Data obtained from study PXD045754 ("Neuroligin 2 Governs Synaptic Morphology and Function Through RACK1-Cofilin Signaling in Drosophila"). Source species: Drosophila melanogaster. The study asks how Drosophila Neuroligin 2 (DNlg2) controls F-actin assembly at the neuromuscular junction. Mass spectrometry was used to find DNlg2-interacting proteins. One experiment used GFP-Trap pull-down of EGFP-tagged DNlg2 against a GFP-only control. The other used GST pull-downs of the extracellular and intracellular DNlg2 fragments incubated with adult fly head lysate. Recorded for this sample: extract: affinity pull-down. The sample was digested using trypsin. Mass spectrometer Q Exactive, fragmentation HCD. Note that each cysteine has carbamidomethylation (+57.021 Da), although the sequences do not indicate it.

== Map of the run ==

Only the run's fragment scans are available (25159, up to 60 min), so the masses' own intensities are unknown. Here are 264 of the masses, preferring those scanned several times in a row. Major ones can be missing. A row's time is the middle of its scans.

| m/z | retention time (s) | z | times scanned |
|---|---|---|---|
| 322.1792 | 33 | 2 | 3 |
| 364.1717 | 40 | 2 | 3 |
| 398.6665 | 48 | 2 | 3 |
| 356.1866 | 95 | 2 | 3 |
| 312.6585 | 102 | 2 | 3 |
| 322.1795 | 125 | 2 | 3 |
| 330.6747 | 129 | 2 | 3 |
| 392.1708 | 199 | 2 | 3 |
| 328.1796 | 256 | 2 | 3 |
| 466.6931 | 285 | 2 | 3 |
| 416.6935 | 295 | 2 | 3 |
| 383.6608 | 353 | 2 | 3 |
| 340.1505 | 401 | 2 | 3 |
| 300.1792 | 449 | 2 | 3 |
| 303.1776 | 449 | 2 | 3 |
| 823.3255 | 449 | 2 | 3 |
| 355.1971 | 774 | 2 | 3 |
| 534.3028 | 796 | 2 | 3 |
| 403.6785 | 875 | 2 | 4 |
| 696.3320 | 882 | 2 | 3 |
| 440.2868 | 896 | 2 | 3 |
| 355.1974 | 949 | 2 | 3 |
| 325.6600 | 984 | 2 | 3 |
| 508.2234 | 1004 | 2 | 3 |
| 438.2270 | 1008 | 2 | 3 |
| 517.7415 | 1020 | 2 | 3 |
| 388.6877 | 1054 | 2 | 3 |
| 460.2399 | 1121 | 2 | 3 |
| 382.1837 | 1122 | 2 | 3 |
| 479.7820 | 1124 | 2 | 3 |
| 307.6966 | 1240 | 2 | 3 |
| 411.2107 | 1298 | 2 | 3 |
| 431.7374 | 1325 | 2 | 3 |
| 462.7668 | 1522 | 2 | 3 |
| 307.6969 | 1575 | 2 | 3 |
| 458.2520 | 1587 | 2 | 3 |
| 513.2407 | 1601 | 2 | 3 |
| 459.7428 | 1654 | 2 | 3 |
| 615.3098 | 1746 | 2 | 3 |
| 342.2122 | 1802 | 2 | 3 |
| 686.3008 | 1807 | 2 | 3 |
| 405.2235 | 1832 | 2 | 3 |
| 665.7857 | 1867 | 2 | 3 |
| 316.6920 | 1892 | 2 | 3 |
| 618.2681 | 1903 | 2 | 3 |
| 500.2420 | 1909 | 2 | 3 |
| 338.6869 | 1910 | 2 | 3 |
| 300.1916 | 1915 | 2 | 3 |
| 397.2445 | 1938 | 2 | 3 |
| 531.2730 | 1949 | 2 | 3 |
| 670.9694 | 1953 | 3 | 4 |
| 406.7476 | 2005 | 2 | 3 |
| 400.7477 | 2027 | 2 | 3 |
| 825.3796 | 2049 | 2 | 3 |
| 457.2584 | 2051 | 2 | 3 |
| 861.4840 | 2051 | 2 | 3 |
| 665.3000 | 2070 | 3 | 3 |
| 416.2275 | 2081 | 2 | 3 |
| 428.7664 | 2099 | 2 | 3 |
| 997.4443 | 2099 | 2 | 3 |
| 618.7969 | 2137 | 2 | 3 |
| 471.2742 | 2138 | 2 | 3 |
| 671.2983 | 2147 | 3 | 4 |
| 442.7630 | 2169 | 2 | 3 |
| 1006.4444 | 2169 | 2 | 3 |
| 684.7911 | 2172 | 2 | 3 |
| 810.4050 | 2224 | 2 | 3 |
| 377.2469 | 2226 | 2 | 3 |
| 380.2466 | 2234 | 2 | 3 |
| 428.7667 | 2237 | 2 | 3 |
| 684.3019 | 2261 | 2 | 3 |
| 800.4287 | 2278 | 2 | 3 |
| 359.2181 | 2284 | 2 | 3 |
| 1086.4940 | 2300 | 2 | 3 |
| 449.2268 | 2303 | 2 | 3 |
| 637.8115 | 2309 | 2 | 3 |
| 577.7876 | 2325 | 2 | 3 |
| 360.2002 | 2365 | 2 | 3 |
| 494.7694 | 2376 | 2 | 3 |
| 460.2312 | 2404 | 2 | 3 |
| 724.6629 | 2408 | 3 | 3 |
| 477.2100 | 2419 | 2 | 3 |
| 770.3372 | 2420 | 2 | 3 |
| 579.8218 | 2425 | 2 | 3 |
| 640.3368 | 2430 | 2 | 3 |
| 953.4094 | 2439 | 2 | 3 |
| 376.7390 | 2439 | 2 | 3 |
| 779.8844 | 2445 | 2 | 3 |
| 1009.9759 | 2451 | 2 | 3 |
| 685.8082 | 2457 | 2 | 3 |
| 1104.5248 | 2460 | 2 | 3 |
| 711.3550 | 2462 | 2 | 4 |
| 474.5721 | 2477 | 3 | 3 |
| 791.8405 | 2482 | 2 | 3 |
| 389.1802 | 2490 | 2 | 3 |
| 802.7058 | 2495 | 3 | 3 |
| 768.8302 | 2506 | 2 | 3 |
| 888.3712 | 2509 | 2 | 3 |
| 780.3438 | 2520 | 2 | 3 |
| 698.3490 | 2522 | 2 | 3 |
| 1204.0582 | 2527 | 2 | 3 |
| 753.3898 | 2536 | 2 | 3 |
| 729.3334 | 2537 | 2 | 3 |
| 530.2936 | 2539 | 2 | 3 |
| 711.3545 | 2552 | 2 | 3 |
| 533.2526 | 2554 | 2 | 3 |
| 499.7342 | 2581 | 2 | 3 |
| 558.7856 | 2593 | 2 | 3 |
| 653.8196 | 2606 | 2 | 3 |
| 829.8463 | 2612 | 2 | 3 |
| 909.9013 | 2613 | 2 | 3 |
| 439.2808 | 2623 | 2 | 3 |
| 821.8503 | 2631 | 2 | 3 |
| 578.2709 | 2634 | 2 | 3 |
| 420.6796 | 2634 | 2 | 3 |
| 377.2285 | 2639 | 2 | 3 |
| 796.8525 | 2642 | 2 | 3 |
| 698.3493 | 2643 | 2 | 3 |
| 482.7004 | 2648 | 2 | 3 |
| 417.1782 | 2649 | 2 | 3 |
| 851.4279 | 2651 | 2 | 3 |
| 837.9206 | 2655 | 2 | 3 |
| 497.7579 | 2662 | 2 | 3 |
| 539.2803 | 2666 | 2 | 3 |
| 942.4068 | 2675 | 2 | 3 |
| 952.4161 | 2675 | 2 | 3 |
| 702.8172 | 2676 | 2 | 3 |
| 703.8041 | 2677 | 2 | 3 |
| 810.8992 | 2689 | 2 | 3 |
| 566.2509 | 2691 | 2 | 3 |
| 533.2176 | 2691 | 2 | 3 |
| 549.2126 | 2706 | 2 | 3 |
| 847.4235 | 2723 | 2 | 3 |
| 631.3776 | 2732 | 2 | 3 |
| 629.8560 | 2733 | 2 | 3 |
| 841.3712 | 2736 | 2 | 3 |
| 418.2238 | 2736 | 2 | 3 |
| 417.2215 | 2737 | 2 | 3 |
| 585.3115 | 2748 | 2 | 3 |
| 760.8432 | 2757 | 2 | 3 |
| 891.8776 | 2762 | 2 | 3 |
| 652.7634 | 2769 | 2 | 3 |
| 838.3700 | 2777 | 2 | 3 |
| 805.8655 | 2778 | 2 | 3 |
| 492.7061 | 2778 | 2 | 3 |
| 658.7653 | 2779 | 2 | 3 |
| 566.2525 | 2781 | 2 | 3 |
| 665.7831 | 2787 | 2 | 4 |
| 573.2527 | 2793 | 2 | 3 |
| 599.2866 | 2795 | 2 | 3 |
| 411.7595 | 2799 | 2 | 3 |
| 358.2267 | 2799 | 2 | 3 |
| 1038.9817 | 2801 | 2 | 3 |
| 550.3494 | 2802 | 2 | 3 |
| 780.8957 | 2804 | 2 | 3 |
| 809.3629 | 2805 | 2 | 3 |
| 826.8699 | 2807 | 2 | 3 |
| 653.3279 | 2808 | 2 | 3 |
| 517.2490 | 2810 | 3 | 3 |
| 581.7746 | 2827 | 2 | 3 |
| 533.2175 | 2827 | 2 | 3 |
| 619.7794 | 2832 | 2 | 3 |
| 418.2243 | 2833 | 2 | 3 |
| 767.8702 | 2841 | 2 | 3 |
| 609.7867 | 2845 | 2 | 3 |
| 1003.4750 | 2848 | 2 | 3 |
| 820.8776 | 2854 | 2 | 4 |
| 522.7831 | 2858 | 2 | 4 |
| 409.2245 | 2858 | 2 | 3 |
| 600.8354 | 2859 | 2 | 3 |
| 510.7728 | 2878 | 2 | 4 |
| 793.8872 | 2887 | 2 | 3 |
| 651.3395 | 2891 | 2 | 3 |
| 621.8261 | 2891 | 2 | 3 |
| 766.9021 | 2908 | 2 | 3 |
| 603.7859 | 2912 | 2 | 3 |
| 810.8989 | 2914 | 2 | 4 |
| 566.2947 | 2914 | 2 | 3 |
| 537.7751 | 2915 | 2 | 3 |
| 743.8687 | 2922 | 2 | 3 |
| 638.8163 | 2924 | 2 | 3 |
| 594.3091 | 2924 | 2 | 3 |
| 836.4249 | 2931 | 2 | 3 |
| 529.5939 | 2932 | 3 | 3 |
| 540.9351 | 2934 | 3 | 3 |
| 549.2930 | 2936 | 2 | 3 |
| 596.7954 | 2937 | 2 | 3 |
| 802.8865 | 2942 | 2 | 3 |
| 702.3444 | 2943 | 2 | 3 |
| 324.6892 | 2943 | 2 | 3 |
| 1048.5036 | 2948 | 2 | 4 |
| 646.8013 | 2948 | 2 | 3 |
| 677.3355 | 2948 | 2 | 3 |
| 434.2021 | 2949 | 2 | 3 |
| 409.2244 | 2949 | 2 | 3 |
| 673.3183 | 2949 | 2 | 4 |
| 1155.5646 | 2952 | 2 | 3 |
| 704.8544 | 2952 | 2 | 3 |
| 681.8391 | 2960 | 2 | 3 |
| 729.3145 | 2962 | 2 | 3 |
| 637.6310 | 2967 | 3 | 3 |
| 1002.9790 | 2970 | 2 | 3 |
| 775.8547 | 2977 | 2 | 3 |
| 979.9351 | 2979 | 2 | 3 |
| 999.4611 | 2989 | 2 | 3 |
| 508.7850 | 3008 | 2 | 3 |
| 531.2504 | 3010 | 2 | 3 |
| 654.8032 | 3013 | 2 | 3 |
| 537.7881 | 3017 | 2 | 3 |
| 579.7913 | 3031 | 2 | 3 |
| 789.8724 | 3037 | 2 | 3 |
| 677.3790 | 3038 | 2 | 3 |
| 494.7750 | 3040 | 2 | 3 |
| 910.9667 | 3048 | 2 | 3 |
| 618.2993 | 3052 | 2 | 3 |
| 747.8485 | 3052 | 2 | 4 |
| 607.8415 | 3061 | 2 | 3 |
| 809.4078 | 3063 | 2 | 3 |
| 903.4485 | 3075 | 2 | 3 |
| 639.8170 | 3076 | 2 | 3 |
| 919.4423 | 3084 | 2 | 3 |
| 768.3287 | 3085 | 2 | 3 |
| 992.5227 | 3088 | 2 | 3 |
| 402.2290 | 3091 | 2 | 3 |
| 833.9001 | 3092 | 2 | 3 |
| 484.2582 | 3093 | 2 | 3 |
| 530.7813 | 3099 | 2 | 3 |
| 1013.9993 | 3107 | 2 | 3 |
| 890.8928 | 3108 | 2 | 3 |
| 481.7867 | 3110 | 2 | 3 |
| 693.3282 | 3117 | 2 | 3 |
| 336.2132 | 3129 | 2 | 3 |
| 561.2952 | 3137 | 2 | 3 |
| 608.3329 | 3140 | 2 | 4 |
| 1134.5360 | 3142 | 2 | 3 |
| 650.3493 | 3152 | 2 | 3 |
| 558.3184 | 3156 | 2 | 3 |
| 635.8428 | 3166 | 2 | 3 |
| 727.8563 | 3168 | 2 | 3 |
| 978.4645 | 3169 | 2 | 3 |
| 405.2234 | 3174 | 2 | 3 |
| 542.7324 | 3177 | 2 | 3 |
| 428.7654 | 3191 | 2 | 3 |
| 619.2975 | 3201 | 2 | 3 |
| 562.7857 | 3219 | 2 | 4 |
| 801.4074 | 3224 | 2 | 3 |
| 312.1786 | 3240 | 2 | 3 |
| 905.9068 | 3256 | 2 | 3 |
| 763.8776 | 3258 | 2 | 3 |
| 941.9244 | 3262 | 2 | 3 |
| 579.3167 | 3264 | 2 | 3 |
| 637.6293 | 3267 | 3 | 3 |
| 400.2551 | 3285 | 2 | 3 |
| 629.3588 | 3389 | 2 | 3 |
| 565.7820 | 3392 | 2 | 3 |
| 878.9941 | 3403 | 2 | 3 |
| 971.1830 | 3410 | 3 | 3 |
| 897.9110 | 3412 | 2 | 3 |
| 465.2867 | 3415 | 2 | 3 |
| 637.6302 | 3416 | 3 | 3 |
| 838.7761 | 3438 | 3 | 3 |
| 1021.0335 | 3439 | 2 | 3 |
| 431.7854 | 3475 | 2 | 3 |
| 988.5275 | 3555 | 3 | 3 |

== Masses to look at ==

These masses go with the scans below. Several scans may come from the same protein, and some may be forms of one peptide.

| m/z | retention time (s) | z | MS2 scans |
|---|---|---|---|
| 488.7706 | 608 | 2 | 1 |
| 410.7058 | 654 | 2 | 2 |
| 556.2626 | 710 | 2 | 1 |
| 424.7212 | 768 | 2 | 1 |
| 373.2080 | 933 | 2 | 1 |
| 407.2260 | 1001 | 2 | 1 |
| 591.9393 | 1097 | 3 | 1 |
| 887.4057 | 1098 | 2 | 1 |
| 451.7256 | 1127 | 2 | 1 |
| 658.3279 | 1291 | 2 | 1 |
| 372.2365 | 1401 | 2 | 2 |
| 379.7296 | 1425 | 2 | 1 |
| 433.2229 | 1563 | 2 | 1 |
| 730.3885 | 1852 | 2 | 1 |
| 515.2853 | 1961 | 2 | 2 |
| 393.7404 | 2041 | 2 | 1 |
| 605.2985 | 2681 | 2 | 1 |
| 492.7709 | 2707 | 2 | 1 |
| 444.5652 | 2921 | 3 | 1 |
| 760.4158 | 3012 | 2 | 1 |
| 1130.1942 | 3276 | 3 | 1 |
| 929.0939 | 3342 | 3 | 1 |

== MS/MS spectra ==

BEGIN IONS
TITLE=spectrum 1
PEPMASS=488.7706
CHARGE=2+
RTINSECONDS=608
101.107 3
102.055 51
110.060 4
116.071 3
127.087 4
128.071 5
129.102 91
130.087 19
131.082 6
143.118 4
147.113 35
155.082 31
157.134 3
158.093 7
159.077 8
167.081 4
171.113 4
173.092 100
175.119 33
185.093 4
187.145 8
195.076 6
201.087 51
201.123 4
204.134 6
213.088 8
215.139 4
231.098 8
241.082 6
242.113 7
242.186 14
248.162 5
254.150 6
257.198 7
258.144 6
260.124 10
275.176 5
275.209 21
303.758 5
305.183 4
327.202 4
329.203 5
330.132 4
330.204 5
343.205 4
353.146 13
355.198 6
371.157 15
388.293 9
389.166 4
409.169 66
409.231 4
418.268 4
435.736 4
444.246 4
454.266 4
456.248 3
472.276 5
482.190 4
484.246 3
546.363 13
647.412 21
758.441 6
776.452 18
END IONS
Identified fragments: 147.113: y1, 275.209: y2, 388.293: y3, 546.363: y5, 647.412: y6, 776.452: y7, 201.087: b2, 330.132: b3, 129.102: y1-H2O, 130.087: y1-NH3, 257.198: y2-H2O, 758.441: y7-H2O, 444.246: y8-H2O^2+, 173.092: a2, 242.113: internal-TGT-H2O, 260.124: internal-TGT, 389.166: internal-ETGT, 101.107: imm K, 102.055: imm E
Top candidate: AEETGTLKK
Assignment confidence: secure, 99%

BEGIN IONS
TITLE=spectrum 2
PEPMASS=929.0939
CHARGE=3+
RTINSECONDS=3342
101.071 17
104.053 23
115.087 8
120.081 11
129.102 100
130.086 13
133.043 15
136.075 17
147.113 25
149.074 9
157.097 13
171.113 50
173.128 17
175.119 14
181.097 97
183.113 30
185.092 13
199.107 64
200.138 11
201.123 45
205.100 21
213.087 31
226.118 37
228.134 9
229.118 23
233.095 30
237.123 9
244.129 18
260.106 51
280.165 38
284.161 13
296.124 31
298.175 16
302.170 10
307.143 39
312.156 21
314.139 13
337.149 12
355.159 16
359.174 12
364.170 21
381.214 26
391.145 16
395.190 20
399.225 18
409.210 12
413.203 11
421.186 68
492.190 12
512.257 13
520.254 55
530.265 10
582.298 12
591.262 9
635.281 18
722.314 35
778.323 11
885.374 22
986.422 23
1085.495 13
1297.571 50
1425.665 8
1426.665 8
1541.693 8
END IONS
Identified fragments: 147.113: y1, 307.143: y2, 421.186: y4, 520.254: y5, 635.281: y6, 722.314: y7, 885.374: y8, 986.422: y9, 1085.495: y10, 1297.571: y12, 1425.665: y13, 229.118: b2, 129.102: y1-H2O, 130.086: y1-NH3, 409.210: b4-H2O, 201.123: a2, 298.175: a3, 284.161: internal-TVT-H2O, 302.170: internal-TVT, 312.156: internal-PDV, 359.174: internal-MQV, 391.145: internal-MMQ, 399.225: internal-PTVT, 413.203: internal-DPTV, 492.190: internal-TMMQ, 530.265: internal-PTVTM, 101.071: imm Q, 104.053: imm M, 133.043: imm C(cam), 136.075: imm Y, 1426.665: y13 iso1
Top candidate: IDPTVTMMQVEDKPDVTYSDVGGCK
Assignment confidence: secure, 99%

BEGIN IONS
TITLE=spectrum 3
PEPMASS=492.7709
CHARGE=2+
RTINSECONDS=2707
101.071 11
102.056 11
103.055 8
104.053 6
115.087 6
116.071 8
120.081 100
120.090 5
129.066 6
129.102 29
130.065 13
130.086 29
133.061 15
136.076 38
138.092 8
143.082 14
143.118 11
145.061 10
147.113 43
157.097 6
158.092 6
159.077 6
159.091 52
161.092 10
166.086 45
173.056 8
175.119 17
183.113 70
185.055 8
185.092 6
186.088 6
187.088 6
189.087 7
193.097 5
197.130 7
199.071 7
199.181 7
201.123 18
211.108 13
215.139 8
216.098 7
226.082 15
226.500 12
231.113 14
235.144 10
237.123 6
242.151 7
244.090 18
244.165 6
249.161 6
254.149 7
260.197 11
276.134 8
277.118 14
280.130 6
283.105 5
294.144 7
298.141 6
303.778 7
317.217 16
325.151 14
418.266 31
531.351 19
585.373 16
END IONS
Identified fragments: 147.113: y1, 260.197: y2, 317.217: y3, 418.266: y4, 531.351: y5, 211.108: b2, 325.151: b3, 129.102: y1-H2O, 130.086: y1-NH3, 201.123: y4-NH3^2+, 193.097: b2-H2O, 183.113: a2, 101.071: imm Q, 102.056: imm E
Top candidate: (-17.03)-QVNELTGIK
Assignment confidence: secure, 99%

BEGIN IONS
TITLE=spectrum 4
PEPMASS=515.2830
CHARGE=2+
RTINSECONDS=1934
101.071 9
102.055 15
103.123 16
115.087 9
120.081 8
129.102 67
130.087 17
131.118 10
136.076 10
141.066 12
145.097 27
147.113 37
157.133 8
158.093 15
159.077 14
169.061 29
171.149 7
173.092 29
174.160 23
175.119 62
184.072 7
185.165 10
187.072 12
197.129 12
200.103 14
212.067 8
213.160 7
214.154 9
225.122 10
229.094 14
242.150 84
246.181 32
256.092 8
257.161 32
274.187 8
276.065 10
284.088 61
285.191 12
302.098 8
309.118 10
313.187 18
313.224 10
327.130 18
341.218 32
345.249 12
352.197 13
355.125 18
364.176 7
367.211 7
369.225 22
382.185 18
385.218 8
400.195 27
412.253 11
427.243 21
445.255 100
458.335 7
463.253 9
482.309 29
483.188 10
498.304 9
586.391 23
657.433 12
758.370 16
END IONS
Identified fragments: 147.113: y1, 246.181: y2, 345.249: y3, 458.335: y4, 586.391: y6, 657.433: y7, 187.072: b2, 302.098: b3, 129.102: y1-H2O, 130.087: y1-NH3, 285.191: y6-NH3^2+, 169.061: b2-H2O, 284.088: b3-H2O, 355.125: b4-H2O, 483.188: b6-H2O, 102.055: a1, 159.077: a2, 200.103: internal-AAG, 242.150: internal-GAL, 313.187: internal-AGAL, 341.218: internal-GALV
Top candidate: EGDAAGALVVK
Assignment confidence: secure, 99%

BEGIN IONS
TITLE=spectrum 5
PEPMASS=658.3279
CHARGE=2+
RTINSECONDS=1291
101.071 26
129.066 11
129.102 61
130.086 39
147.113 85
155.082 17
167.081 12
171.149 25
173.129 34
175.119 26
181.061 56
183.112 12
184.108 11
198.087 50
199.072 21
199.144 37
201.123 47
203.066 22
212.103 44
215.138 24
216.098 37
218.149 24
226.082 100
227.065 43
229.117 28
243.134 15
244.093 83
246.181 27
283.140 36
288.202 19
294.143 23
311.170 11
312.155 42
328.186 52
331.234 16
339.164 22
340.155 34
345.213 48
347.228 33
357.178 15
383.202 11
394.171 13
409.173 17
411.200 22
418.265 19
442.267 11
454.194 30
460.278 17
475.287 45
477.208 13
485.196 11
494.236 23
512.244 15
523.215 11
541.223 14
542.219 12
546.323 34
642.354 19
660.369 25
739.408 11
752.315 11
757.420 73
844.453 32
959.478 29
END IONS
Identified fragments: 147.113: y1, 246.181: y2, 347.228: y3, 418.265: y4, 475.287: y5, 546.323: y6, 660.369: y7, 757.420: y8, 844.453: y9, 959.478: y10, 244.093: b2, 357.178: b3, 129.102: y1-H2O, 130.086: y1-NH3, 642.354: y7-H2O, 739.408: y8-H2O, 226.082: b2-H2O, 227.065: b2-NH3, 339.164: b3-H2O, 454.194: b4-H2O, 541.223: b5-H2O, 752.315: b7-H2O, 101.071: a1, 216.098: a2, 129.066: internal-AG, 173.129: internal-TV-CO, 183.112: internal-TV-H2O, 184.108: internal-PN-CO, 201.123: internal-TV, 203.066: internal-DS, 212.103: internal-PN, 229.117: internal-DI, 283.140: internal-PNA, 411.200: internal-PNAGA, 512.244: internal-PNAGAT
Top candidate: QDIDSPNAGATVK
Assignment confidence: secure, 99%

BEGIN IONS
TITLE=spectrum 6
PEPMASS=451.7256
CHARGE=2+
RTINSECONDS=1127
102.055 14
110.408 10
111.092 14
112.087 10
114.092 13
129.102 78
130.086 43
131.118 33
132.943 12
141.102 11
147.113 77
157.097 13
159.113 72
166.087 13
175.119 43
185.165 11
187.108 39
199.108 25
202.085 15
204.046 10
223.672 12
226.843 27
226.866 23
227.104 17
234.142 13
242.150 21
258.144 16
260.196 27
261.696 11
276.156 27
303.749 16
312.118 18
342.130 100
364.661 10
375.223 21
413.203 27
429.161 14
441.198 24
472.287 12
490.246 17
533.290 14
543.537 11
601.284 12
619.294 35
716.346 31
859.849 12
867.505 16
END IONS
Identified fragments: 147.113: y1, 276.156: y2, 375.223: y3, 490.246: y4, 619.294: y5, 716.346: y6, 187.108: b2, 413.203: b4, 129.102: y1-H2O, 130.086: y1-NH3, 258.144: y2-H2O, 601.284: y5-H2O, 159.113: a2, 342.130: internal-PED, 429.161: internal-SPED, 441.198: internal-PEDV, 102.055: imm E
Top candidate: VSPEDVEK
Assignment confidence: secure, 99%

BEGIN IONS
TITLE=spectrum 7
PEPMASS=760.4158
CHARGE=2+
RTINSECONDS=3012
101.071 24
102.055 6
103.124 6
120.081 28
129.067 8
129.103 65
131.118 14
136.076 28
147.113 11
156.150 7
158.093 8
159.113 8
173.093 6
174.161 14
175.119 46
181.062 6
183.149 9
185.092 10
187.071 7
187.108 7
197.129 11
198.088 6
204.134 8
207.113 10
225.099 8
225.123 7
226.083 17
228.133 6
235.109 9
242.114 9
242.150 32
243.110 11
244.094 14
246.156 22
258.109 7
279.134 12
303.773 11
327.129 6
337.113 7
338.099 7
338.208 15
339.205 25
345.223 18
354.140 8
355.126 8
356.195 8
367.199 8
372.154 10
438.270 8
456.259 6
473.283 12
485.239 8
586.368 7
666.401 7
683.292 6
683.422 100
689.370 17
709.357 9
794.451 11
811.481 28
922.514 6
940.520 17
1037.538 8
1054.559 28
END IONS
Identified fragments: 175.119: y1, 246.156: y2, 345.223: y3, 473.283: y4, 586.368: y5, 683.422: y6, 811.481: y7, 940.520: y8, 1054.559: y9, 225.123: b2, 338.208: b3, 709.357: b6, 158.093: y1-NH3, 456.259: y4-NH3, 794.451: y7-NH3, 922.514: y8-H2O, 1037.538: y9-NH3, 207.113: b2-H2O, 197.129: a2, 226.083: internal-NE-H2O, 228.133: internal-QV, 242.150: internal-LQ, 243.110: internal-QN, 244.094: internal-NE, 258.109: internal-EQ, 339.205: internal-QPL, 354.140: internal-QNE-H2O, 356.195: internal-LQN, 372.154: internal-QNE, 438.270: internal-PLQV, 485.239: internal-LQNE, 101.071: imm Q, 102.055: imm E
Top candidate: (-17.03)-QILQNEQPLQVAR
Assignment confidence: secure, 99%

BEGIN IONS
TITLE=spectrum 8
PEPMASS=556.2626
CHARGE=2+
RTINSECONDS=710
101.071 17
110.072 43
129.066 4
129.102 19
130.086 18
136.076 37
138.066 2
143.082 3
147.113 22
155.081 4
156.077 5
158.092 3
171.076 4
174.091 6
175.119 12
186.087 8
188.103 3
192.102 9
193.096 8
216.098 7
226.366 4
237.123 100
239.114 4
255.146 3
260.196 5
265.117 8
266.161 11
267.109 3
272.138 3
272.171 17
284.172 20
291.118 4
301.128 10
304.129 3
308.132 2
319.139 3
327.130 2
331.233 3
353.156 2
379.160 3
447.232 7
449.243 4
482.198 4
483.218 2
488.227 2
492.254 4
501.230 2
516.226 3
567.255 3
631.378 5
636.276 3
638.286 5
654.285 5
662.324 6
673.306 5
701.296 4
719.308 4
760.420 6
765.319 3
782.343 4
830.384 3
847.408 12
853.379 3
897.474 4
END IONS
Identified fragments: 147.113: y1, 284.172: y2, 447.232: y3, 662.324: y5, 847.408: y7, 265.117: b2, 129.102: y1-H2O, 130.086: y1-NH3, 266.161: y2-H2O, 830.384: y7-NH3, 304.129: b3-H2O, 237.123: a2, 158.092: internal-GQ-CO, 186.087: internal-GQ, 301.128: internal-YH, 379.160: internal-SQY, 101.071: imm Q, 110.072: imm H, 136.076: imm Y
Top candidate: TYGQSQYHK
Assignment confidence: secure, 99%
Probably mixed in: NTHETAQAIK (2+, m/z 556.79): 216.098: b2, 260.196: y2, 331.233: y3, 353.156: b3, 482.198: b4, 631.378: y6, 654.285: b6, 760.420: y7, 782.343: b7, 853.379: b8, 897.474: y8

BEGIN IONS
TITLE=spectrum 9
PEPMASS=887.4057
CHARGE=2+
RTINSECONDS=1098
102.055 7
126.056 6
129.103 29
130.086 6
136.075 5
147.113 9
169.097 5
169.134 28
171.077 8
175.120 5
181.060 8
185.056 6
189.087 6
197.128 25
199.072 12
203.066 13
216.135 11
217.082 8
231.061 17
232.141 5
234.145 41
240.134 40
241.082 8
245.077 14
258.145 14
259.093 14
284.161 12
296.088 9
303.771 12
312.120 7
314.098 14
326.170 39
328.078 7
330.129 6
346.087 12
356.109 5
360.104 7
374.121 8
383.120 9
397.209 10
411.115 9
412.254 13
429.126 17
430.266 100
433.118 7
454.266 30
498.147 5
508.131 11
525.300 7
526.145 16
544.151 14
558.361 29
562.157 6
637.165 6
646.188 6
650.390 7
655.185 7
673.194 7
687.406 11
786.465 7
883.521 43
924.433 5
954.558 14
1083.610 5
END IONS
Identified fragments: 147.113: y1, 234.145: y2, 430.266: y4, 558.361: y5, 687.406: y6, 786.465: y7, 883.521: y8, 954.558: y9, 1083.610: y10, 217.082: b2, 562.157: b5, 129.103: y1-H2O, 130.086: y1-NH3, 216.135: y2-H2O, 412.254: y4-H2O, 199.072: b2-H2O, 314.098: b3-H2O, 429.126: b4-H2O, 544.151: b5-H2O, 673.194: b6-H2O, 102.055: a1, 189.087: a2, 169.097: internal-AP, 169.134: internal-PV-CO, 185.056: internal-SD-H2O, 197.128: internal-PV, 203.066: internal-SD, 231.061: internal-DD, 240.134: internal-EK-H2O, 241.082: internal-EE-H2O, 245.077: internal-DE, 258.145: internal-EK, 259.093: internal-EE, 284.161: internal-PVS, 312.120: internal-EEA-H2O, 326.170: internal-PVE, 330.129: internal-EEA, 346.087: internal-DDD, 356.109: internal-DEE-H2O, 360.104: internal-DDE, 374.121: internal-DEE, 397.209: internal-EAPV, 433.118: internal-SDDD, 454.266: internal-PVEK, 650.390: internal-PVEKPV
Top candidate: ESDDDEEAPVEKPVSK
Assignment confidence: secure, 99%

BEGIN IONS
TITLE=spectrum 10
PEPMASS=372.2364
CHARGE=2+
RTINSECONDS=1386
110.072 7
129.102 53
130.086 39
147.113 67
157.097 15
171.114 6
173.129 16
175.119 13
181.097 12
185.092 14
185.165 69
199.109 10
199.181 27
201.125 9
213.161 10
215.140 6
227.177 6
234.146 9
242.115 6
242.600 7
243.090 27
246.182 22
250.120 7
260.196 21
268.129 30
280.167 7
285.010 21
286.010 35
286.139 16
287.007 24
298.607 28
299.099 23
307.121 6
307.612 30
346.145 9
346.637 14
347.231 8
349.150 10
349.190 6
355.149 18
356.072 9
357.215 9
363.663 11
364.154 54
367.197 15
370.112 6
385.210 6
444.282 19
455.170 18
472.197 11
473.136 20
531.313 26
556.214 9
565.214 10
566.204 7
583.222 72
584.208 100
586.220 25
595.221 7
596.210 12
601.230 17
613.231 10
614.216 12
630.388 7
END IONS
Identified fragments: 147.113: y1, 246.182: y2, 347.231: y3, 444.282: y4, 531.313: y5, 630.388: y6, 213.161: b2, 129.102: y1-H2O, 130.086: y1-NH3, 185.165: a2, 268.129: internal-SPT-H2O, 286.139: internal-SPT, 385.210: internal-VSPT
Top candidate: LVSPTVK
Assignment confidence: secure, 99%

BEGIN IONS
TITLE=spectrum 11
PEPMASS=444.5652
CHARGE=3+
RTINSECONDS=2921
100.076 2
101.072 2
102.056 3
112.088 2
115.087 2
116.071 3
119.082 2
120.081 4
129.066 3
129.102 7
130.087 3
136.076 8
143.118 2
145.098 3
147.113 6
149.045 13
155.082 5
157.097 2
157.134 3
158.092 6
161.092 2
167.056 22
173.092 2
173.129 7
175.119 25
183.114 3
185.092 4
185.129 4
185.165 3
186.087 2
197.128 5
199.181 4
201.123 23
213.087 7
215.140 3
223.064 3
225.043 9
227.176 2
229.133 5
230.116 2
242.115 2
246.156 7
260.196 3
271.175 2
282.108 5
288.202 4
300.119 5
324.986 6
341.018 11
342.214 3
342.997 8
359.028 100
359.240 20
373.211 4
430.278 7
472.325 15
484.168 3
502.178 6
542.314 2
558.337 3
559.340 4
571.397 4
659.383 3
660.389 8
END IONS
Identified fragments: 175.119: y1, 246.156: y2, 359.240: y3, 472.325: y4, 571.397: y5, 173.092: b2, 158.092: y1-NH3, 229.133: y2-NH3, 342.214: y3-NH3, 155.082: b2-H2O, 242.115: b3-H2O, 145.098: a2, 282.108: internal-SPD-H2O, 300.119: internal-SPD, 502.178: internal-PDSSD, 112.088: imm R-NH3
Top candidate: ATSPDSSDVIIAR
Assignment confidence: secure, 99%

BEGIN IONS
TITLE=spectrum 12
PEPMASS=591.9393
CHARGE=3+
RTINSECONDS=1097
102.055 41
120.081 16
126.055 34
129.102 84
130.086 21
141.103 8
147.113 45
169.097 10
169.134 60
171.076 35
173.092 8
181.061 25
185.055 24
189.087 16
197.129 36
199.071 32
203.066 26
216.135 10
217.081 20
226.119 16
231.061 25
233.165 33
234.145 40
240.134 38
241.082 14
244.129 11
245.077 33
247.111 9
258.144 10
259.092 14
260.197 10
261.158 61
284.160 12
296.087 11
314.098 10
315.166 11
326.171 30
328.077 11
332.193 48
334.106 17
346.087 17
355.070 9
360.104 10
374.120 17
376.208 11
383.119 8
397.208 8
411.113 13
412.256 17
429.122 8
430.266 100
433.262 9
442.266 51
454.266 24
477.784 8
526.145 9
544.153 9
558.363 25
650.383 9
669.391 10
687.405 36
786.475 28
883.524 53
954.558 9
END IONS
The same neutral mass as scan 9, in a different charge state and at about the same time. Shared peaks include scan 9's y1, y2, y4, y5, y6, y7, y8 and y9.
Identified fragments: 147.113: y1, 234.145: y2, 430.266: y4, 558.363: y5, 687.405: y6, 786.475: y7, 883.524: y8, 442.266: y8^2+, 954.558: y9, 477.784: y9^2+, 217.081: b2, 129.102: y1-H2O, 130.086: y1-NH3, 216.135: y2-H2O, 412.256: y4-H2O, 669.391: y6-H2O, 433.262: y8-H2O^2+, 199.071: b2-H2O, 314.098: b3-H2O, 429.122: b4-H2O, 544.153: b5-H2O, 102.055: a1, 189.087: a2, 284.160: internal-PVS, 326.171: internal-PVE, 346.087: internal-DDD, 360.104: internal-DDE, 374.120: internal-DEE, 397.208: internal-EAPV, 454.266: internal-PVEK, 650.383: internal-PVEKPV
Top candidate: ESDDDEEAPVEKPVSK
Assignment confidence: secure, 99%

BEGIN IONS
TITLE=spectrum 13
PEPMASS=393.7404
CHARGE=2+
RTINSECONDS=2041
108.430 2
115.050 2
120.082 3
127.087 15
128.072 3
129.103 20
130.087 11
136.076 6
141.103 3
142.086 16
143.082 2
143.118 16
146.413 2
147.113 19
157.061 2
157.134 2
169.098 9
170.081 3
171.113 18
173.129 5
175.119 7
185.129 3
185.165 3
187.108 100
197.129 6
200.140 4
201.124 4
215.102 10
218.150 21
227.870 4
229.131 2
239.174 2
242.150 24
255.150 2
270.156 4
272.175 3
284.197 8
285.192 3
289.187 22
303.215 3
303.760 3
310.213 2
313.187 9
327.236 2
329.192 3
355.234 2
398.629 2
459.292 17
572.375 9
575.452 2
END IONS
Identified fragments: 147.113: y1, 218.150: y2, 289.187: y3, 459.292: y5, 572.375: y6, 215.102: b2, 129.103: y1-H2O, 130.087: y1-NH3, 200.140: y2-H2O, 201.124: y2-NH3, 187.108: a2, 143.082: internal-AA, 143.118: internal-IG-CO, 157.134: internal-IA-CO, 171.113: internal-IG, 185.129: internal-IA, 242.150: internal-GIA, 284.197: internal-IGI, 313.187: internal-GIAA, 355.234: internal-IGIA
Top candidate: DVIGIAAK
Assignment confidence: secure, 98%

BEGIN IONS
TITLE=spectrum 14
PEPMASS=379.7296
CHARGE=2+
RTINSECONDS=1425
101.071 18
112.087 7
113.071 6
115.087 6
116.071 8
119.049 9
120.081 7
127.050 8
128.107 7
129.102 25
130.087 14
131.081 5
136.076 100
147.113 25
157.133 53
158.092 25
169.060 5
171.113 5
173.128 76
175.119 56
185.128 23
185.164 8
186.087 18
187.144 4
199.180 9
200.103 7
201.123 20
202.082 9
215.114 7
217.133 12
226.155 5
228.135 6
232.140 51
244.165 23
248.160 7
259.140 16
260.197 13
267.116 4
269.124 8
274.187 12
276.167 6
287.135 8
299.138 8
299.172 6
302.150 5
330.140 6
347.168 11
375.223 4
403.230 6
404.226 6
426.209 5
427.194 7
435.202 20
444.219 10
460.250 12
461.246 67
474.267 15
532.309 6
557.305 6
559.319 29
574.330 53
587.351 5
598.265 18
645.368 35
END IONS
Identified fragments: 175.119: y1, 276.167: y2, 404.226: y3, 461.246: y4, 574.330: y5, 645.368: y6, 185.128: b2, 158.092: y1-NH3, 259.140: y2-NH3, 444.219: y4-NH3, 557.305: y5-NH3, 157.133: a2, 269.124: internal-GQT-H2O, 287.135: internal-GQT, 299.172: internal-IGQ, 101.071: imm Q, 112.087: imm R-NH3
Top candidate: LAIGQTR
Assignment confidence: secure, 99%

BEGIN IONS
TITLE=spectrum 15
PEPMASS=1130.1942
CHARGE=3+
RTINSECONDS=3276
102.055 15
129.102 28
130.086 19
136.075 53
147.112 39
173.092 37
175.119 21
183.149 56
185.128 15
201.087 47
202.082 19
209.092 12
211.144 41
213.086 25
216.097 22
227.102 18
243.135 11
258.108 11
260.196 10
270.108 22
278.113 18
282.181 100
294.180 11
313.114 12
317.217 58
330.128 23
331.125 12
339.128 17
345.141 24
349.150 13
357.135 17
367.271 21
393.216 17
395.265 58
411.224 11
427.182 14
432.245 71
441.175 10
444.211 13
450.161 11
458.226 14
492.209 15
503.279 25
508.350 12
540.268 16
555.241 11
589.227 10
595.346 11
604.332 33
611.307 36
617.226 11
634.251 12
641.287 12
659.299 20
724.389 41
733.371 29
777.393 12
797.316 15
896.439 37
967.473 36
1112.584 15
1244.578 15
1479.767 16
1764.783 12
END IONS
Identified fragments: 147.112: y1, 260.196: y2, 317.217: y3, 432.245: y4, 503.279: y5, 604.332: y6, 733.371: y7, 896.439: y8, 967.473: y9, 1244.578: y11, 201.087: b2, 330.128: b3, 427.182: b4, 540.268: b5, 611.307: b6, 724.389: b7, 129.102: y1-H2O, 130.086: y1-NH3, 173.092: a2, 183.149: internal-PI-CO, 185.128: internal-IA, 202.082: internal-SN, 209.092: internal-EP-H2O, 211.144: internal-PI, 213.086: internal-PD, 216.097: internal-SQ, 227.102: internal-EP, 243.135: internal-IE, 258.108: internal-QE, 270.108: internal-PDG, 278.113: internal-YN, 282.181: internal-PIA, 313.114: internal-ESN-H2O, 331.125: internal-ESN, 345.141: internal-SQE, 349.150: internal-NYA, 395.265: internal-PIAI, 411.224: internal-EPIA, 441.175: internal-YNY, 444.211: internal-ESNI, 458.226: internal-ISQE, 508.350: internal-PIAII, 102.055: imm E, 136.075: imm Y
Top candidate: AEEPIAIISQESNIEPDGSYNYAYETAN(+0.98)GIK via the M+1 peak
Assignment confidence: probable, 90%

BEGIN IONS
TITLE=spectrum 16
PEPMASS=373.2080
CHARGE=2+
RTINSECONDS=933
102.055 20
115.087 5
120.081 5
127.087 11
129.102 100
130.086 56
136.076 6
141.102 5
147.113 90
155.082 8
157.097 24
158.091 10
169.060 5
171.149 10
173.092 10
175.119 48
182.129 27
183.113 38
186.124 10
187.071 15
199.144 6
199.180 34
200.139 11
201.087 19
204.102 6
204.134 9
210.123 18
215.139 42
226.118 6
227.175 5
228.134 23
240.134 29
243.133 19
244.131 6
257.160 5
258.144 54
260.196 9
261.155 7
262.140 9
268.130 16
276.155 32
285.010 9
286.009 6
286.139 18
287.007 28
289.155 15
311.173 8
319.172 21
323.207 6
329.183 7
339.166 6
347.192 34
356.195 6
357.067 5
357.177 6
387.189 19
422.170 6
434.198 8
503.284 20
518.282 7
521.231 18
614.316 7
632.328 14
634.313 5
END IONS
Identified fragments: 147.113: y1, 276.155: y2, 347.192: y3, 503.284: y5, 632.328: y6, 243.133: b2, 129.102: y1-H2O, 130.086: y1-NH3, 258.144: y2-H2O, 329.183: y3-H2O, 614.316: y6-H2O, 215.139: a2, 228.134: internal-GVA, 268.130: internal-EGV-H2O, 286.139: internal-EGV, 357.177: internal-EGVA, 102.055: imm E
Top candidate: IEGVAEK
Assignment confidence: secure, 98%

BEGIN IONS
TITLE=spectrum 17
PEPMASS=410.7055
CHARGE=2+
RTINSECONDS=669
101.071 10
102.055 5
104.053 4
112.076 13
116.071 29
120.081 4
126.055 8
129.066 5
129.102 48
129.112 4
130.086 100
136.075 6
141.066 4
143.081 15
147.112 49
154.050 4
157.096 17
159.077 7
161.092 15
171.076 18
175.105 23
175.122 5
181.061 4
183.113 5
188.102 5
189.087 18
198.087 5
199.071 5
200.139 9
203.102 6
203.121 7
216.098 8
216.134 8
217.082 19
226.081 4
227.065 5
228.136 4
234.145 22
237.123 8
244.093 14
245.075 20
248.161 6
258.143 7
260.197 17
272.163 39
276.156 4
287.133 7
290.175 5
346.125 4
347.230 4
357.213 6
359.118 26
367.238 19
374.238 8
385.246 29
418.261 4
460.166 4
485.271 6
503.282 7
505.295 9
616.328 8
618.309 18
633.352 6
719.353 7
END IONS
Identified fragments: 147.112: y1, 260.197: y2, 374.238: y3, 503.282: y4, 618.309: y5, 719.353: y6, 203.102: b2, 129.102: y1-H2O, 130.086: y1-NH3, 357.213: y3-NH3, 485.271: y4-H2O, 175.105: a2, 346.125: internal-TDE, 359.118: internal-DEN, 460.166: internal-TDEN, 102.055: imm E
Top candidate: TTDENLK
Assignment confidence: secure, 99%

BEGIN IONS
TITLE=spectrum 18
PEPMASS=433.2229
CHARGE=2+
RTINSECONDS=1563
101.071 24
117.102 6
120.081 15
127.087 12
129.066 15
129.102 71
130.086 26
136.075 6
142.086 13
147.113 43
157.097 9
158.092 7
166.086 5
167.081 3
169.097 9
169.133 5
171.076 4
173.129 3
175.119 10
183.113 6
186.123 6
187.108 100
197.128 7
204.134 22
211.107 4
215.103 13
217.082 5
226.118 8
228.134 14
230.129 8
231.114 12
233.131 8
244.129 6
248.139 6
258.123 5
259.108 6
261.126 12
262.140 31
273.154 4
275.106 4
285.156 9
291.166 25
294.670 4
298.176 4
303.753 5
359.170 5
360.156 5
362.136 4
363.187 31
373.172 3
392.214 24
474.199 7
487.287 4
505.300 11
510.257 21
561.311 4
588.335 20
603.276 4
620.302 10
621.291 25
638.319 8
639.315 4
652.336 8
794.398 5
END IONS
Identified fragments: 147.113: y1, 262.140: y2, 363.187: y3, 510.257: y4, 638.319: y5, 794.398: y7, 129.066: b2, 228.134: b3, 129.102: y1-H2O, 130.086: y1-NH3, 244.129: y2-H2O, 620.302: y5-H2O, 621.291: y5-NH3, 101.071: a2, 285.156: internal-GVQ, 120.081: imm F
Top candidate: AGVQFTDK
Assignment confidence: secure, 99%

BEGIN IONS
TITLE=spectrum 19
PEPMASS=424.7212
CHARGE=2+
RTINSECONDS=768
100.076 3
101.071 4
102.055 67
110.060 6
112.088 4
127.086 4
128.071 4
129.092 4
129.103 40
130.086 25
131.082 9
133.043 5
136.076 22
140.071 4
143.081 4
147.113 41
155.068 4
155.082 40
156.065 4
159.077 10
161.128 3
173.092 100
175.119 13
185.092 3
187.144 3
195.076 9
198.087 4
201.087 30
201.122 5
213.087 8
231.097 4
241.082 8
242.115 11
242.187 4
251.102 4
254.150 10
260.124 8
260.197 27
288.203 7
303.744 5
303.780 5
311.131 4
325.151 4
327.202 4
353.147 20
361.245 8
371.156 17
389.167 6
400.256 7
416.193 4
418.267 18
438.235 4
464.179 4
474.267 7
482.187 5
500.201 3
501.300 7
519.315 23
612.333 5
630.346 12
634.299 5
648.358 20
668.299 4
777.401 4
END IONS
Against scan 1, the neutral mass is about 128.10 Da lighter. The peaks in common include that scan's b2 and y1. Shifted by that mass: scan 1's y3 to 260.197 (y2 here), y5 to 418.267 (y4 here), y6 to 519.315 (y5 here), y7 to 648.358 (y6 here).
Identified fragments: 147.113: y1, 260.197: y2, 361.245: y3, 418.267: y4, 519.315: y5, 648.358: y6, 777.401: y7, 201.087: b2, 129.103: y1-H2O, 130.086: y1-NH3, 242.187: y2-H2O, 400.256: y4-H2O, 201.122: y4-NH3^2+, 501.300: y5-H2O, 630.346: y6-H2O, 173.092: a2, 131.082: internal-TG-CO, 159.077: internal-TG, 213.087: internal-ET-H2O, 231.097: internal-ET, 242.115: internal-TGT-H2O, 260.124: internal-TGT, 389.167: internal-ETGT, 102.055: imm E
Top candidate: AEETGTLK
Assignment confidence: secure, 99%

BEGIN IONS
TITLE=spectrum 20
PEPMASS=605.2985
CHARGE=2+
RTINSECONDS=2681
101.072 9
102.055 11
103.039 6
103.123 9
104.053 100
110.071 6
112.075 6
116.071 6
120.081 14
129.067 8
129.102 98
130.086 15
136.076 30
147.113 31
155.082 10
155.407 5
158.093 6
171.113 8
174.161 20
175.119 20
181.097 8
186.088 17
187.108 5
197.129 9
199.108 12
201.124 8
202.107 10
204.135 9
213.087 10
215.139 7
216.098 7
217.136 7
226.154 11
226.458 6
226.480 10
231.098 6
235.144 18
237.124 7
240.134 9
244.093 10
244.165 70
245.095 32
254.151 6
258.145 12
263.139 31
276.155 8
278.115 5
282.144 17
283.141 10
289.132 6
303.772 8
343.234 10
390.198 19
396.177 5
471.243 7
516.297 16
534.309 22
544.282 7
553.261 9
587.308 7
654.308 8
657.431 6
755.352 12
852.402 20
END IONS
Identified fragments: 147.113: y1, 276.155: y2, 390.198: y3, 553.261: y4, 654.308: y5, 755.352: y6, 852.402: y7, 245.095: b2, 129.102: y1-H2O, 130.086: y1-NH3, 258.145: y2-H2O, 102.055: imm E, 104.053: imm M, 136.076: imm Y
Top candidate: (+42.01)-AMIPTTYNEK
Assignment confidence: probable, 90%

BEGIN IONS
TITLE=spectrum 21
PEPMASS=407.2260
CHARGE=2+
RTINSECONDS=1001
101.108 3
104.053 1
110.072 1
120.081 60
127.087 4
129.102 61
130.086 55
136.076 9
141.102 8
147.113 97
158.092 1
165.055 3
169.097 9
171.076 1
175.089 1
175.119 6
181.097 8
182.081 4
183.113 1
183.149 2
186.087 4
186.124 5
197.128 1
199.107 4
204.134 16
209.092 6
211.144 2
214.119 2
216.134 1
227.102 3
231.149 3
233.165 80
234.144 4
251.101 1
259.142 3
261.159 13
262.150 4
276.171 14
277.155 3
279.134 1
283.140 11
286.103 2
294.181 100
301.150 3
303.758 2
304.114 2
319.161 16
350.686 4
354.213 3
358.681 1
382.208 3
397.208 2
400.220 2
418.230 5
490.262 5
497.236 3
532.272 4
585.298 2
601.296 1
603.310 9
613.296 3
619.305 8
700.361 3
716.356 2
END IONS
Identified fragments: 147.113: y1, 204.134: y2, 319.161: y3, 418.230: y4, 532.272: y5, 603.310: y6, 700.361: y7, 350.686: y7^2+, 211.144: b2, 129.102: y1-H2O, 130.086: y1-NH3, 186.124: y2-H2O, 301.150: y3-H2O, 400.220: y4-H2O, 183.149: a2, 283.140: internal-PAN, 382.208: internal-PANV, 497.236: internal-PANVN(+0.98), 101.108: imm K
Top candidate: LPANVN(+0.98)GK
Assignment confidence: secure, 99%

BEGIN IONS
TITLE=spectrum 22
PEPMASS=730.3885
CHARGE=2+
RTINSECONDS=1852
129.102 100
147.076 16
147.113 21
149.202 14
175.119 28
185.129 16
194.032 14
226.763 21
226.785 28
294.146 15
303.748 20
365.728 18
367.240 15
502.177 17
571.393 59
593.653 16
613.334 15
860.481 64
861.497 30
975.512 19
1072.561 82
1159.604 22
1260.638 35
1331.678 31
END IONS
Identified fragments: 175.119: y1, 571.393: y5, 860.481: y8, 975.512: y9, 1072.561: y10, 1159.604: y11, 1260.638: y12, 1331.678: y13, 185.129: internal-IA, 502.177: internal-PDSSD
Top candidate: KATSPDSSDVIIAR
Assignment confidence: secure, 99%

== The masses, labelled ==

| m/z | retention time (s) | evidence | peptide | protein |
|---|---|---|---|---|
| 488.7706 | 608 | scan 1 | AEETGTLKK | Cpr49Ae |
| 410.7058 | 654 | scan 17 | TTDENLK | Hrb98DE |
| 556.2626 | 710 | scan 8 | TYGQSQYHK | Rpt1 |
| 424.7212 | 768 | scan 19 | AEETGTLK | Cpr49Ae |
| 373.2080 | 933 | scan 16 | IEGVAEK | sgll |
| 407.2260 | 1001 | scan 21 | LPANVN(+0.98)GK | MIP06114p (C1C3H7) |
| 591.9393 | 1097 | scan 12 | ESDDDEEAPVEKPVSK | mod |
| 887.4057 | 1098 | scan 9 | ESDDDEEAPVEKPVSK | mod |
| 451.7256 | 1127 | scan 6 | VSPEDVEK | eIF2alpha |
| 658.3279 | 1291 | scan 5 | QDIDSPNAGATVK | Hrb98DE |
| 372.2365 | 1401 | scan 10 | LVSPTVK | eIF2alpha |
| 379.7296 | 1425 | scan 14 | LAIGQTR | mod |
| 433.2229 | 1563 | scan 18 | AGVQFTDK | MIP06114p (C1C3H7) |
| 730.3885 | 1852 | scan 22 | KATSPDSSDVIIAR | Cpr49Ae |
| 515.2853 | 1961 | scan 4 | EGDAAGALVVK | MIP06114p (C1C3H7) |
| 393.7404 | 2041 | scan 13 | DVIGIAAK | MIP06114p (C1C3H7) |
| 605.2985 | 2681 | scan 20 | (+42.01)-AMIPTTYNEK | MIP06114p (C1C3H7) |
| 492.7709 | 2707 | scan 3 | (-17.03)-QVNELTGIK | Rpt1 |
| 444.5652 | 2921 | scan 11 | ATSPDSSDVIIAR | Cpr49Ae |
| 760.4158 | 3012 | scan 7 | (-17.03)-QILQNEQPLQVAR | Rpt1 |
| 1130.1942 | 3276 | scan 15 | AEEPIAIISQESNIEPDGSYNYAYETAN(+0.98)GIK via the M+1 peak | Cpr49Ae |
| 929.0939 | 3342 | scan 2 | IDPTVTMMQVEDKPDVTYSDVGGCK | Rpt1 |

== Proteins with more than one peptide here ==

- Scans 1, 11, 15, 19 and 22: 5 peptides of Cuticular protein 49Ae (Cpr49Ae, Q95RB2). These scans cover residues 24-76 of its 134 residues.
- Scans 2, 3, 7 and 8: 4 peptides of 26S proteasome regulatory subunit 7 (Rpt1, Q7KMQ0). These scans cover residues 35-43, 58-66, 85-97 and 157-181 of its 433 residues.
- Scans 4, 13, 18, 20 and 21: 5 peptides of MIP06114p (CG8834-RA, C1C3H7). These scans cover residues 19-28, 98-105, 481-491 and 519-534 of its 552 residues.
- Scans 5 and 17: 2 peptides of Heterogeneous nuclear ribonucleoprotein A1 (Hrb98DE, P07909). These scans cover residues 42-48 and 110-122 of its 365 residues.
- Scans 6 and 10: 2 peptides of Eukaryotic translation initiation factor 2 subunit 1 (eIF2alpha, P41374). These scans cover residues 89-96 and 182-188 of its 341 residues.
- Scans 9, 12 and 14: 2 peptides of DNA-binding protein modulo (mod, P13469). These scans cover residues 128-143 and 499-505 of its 542 residues.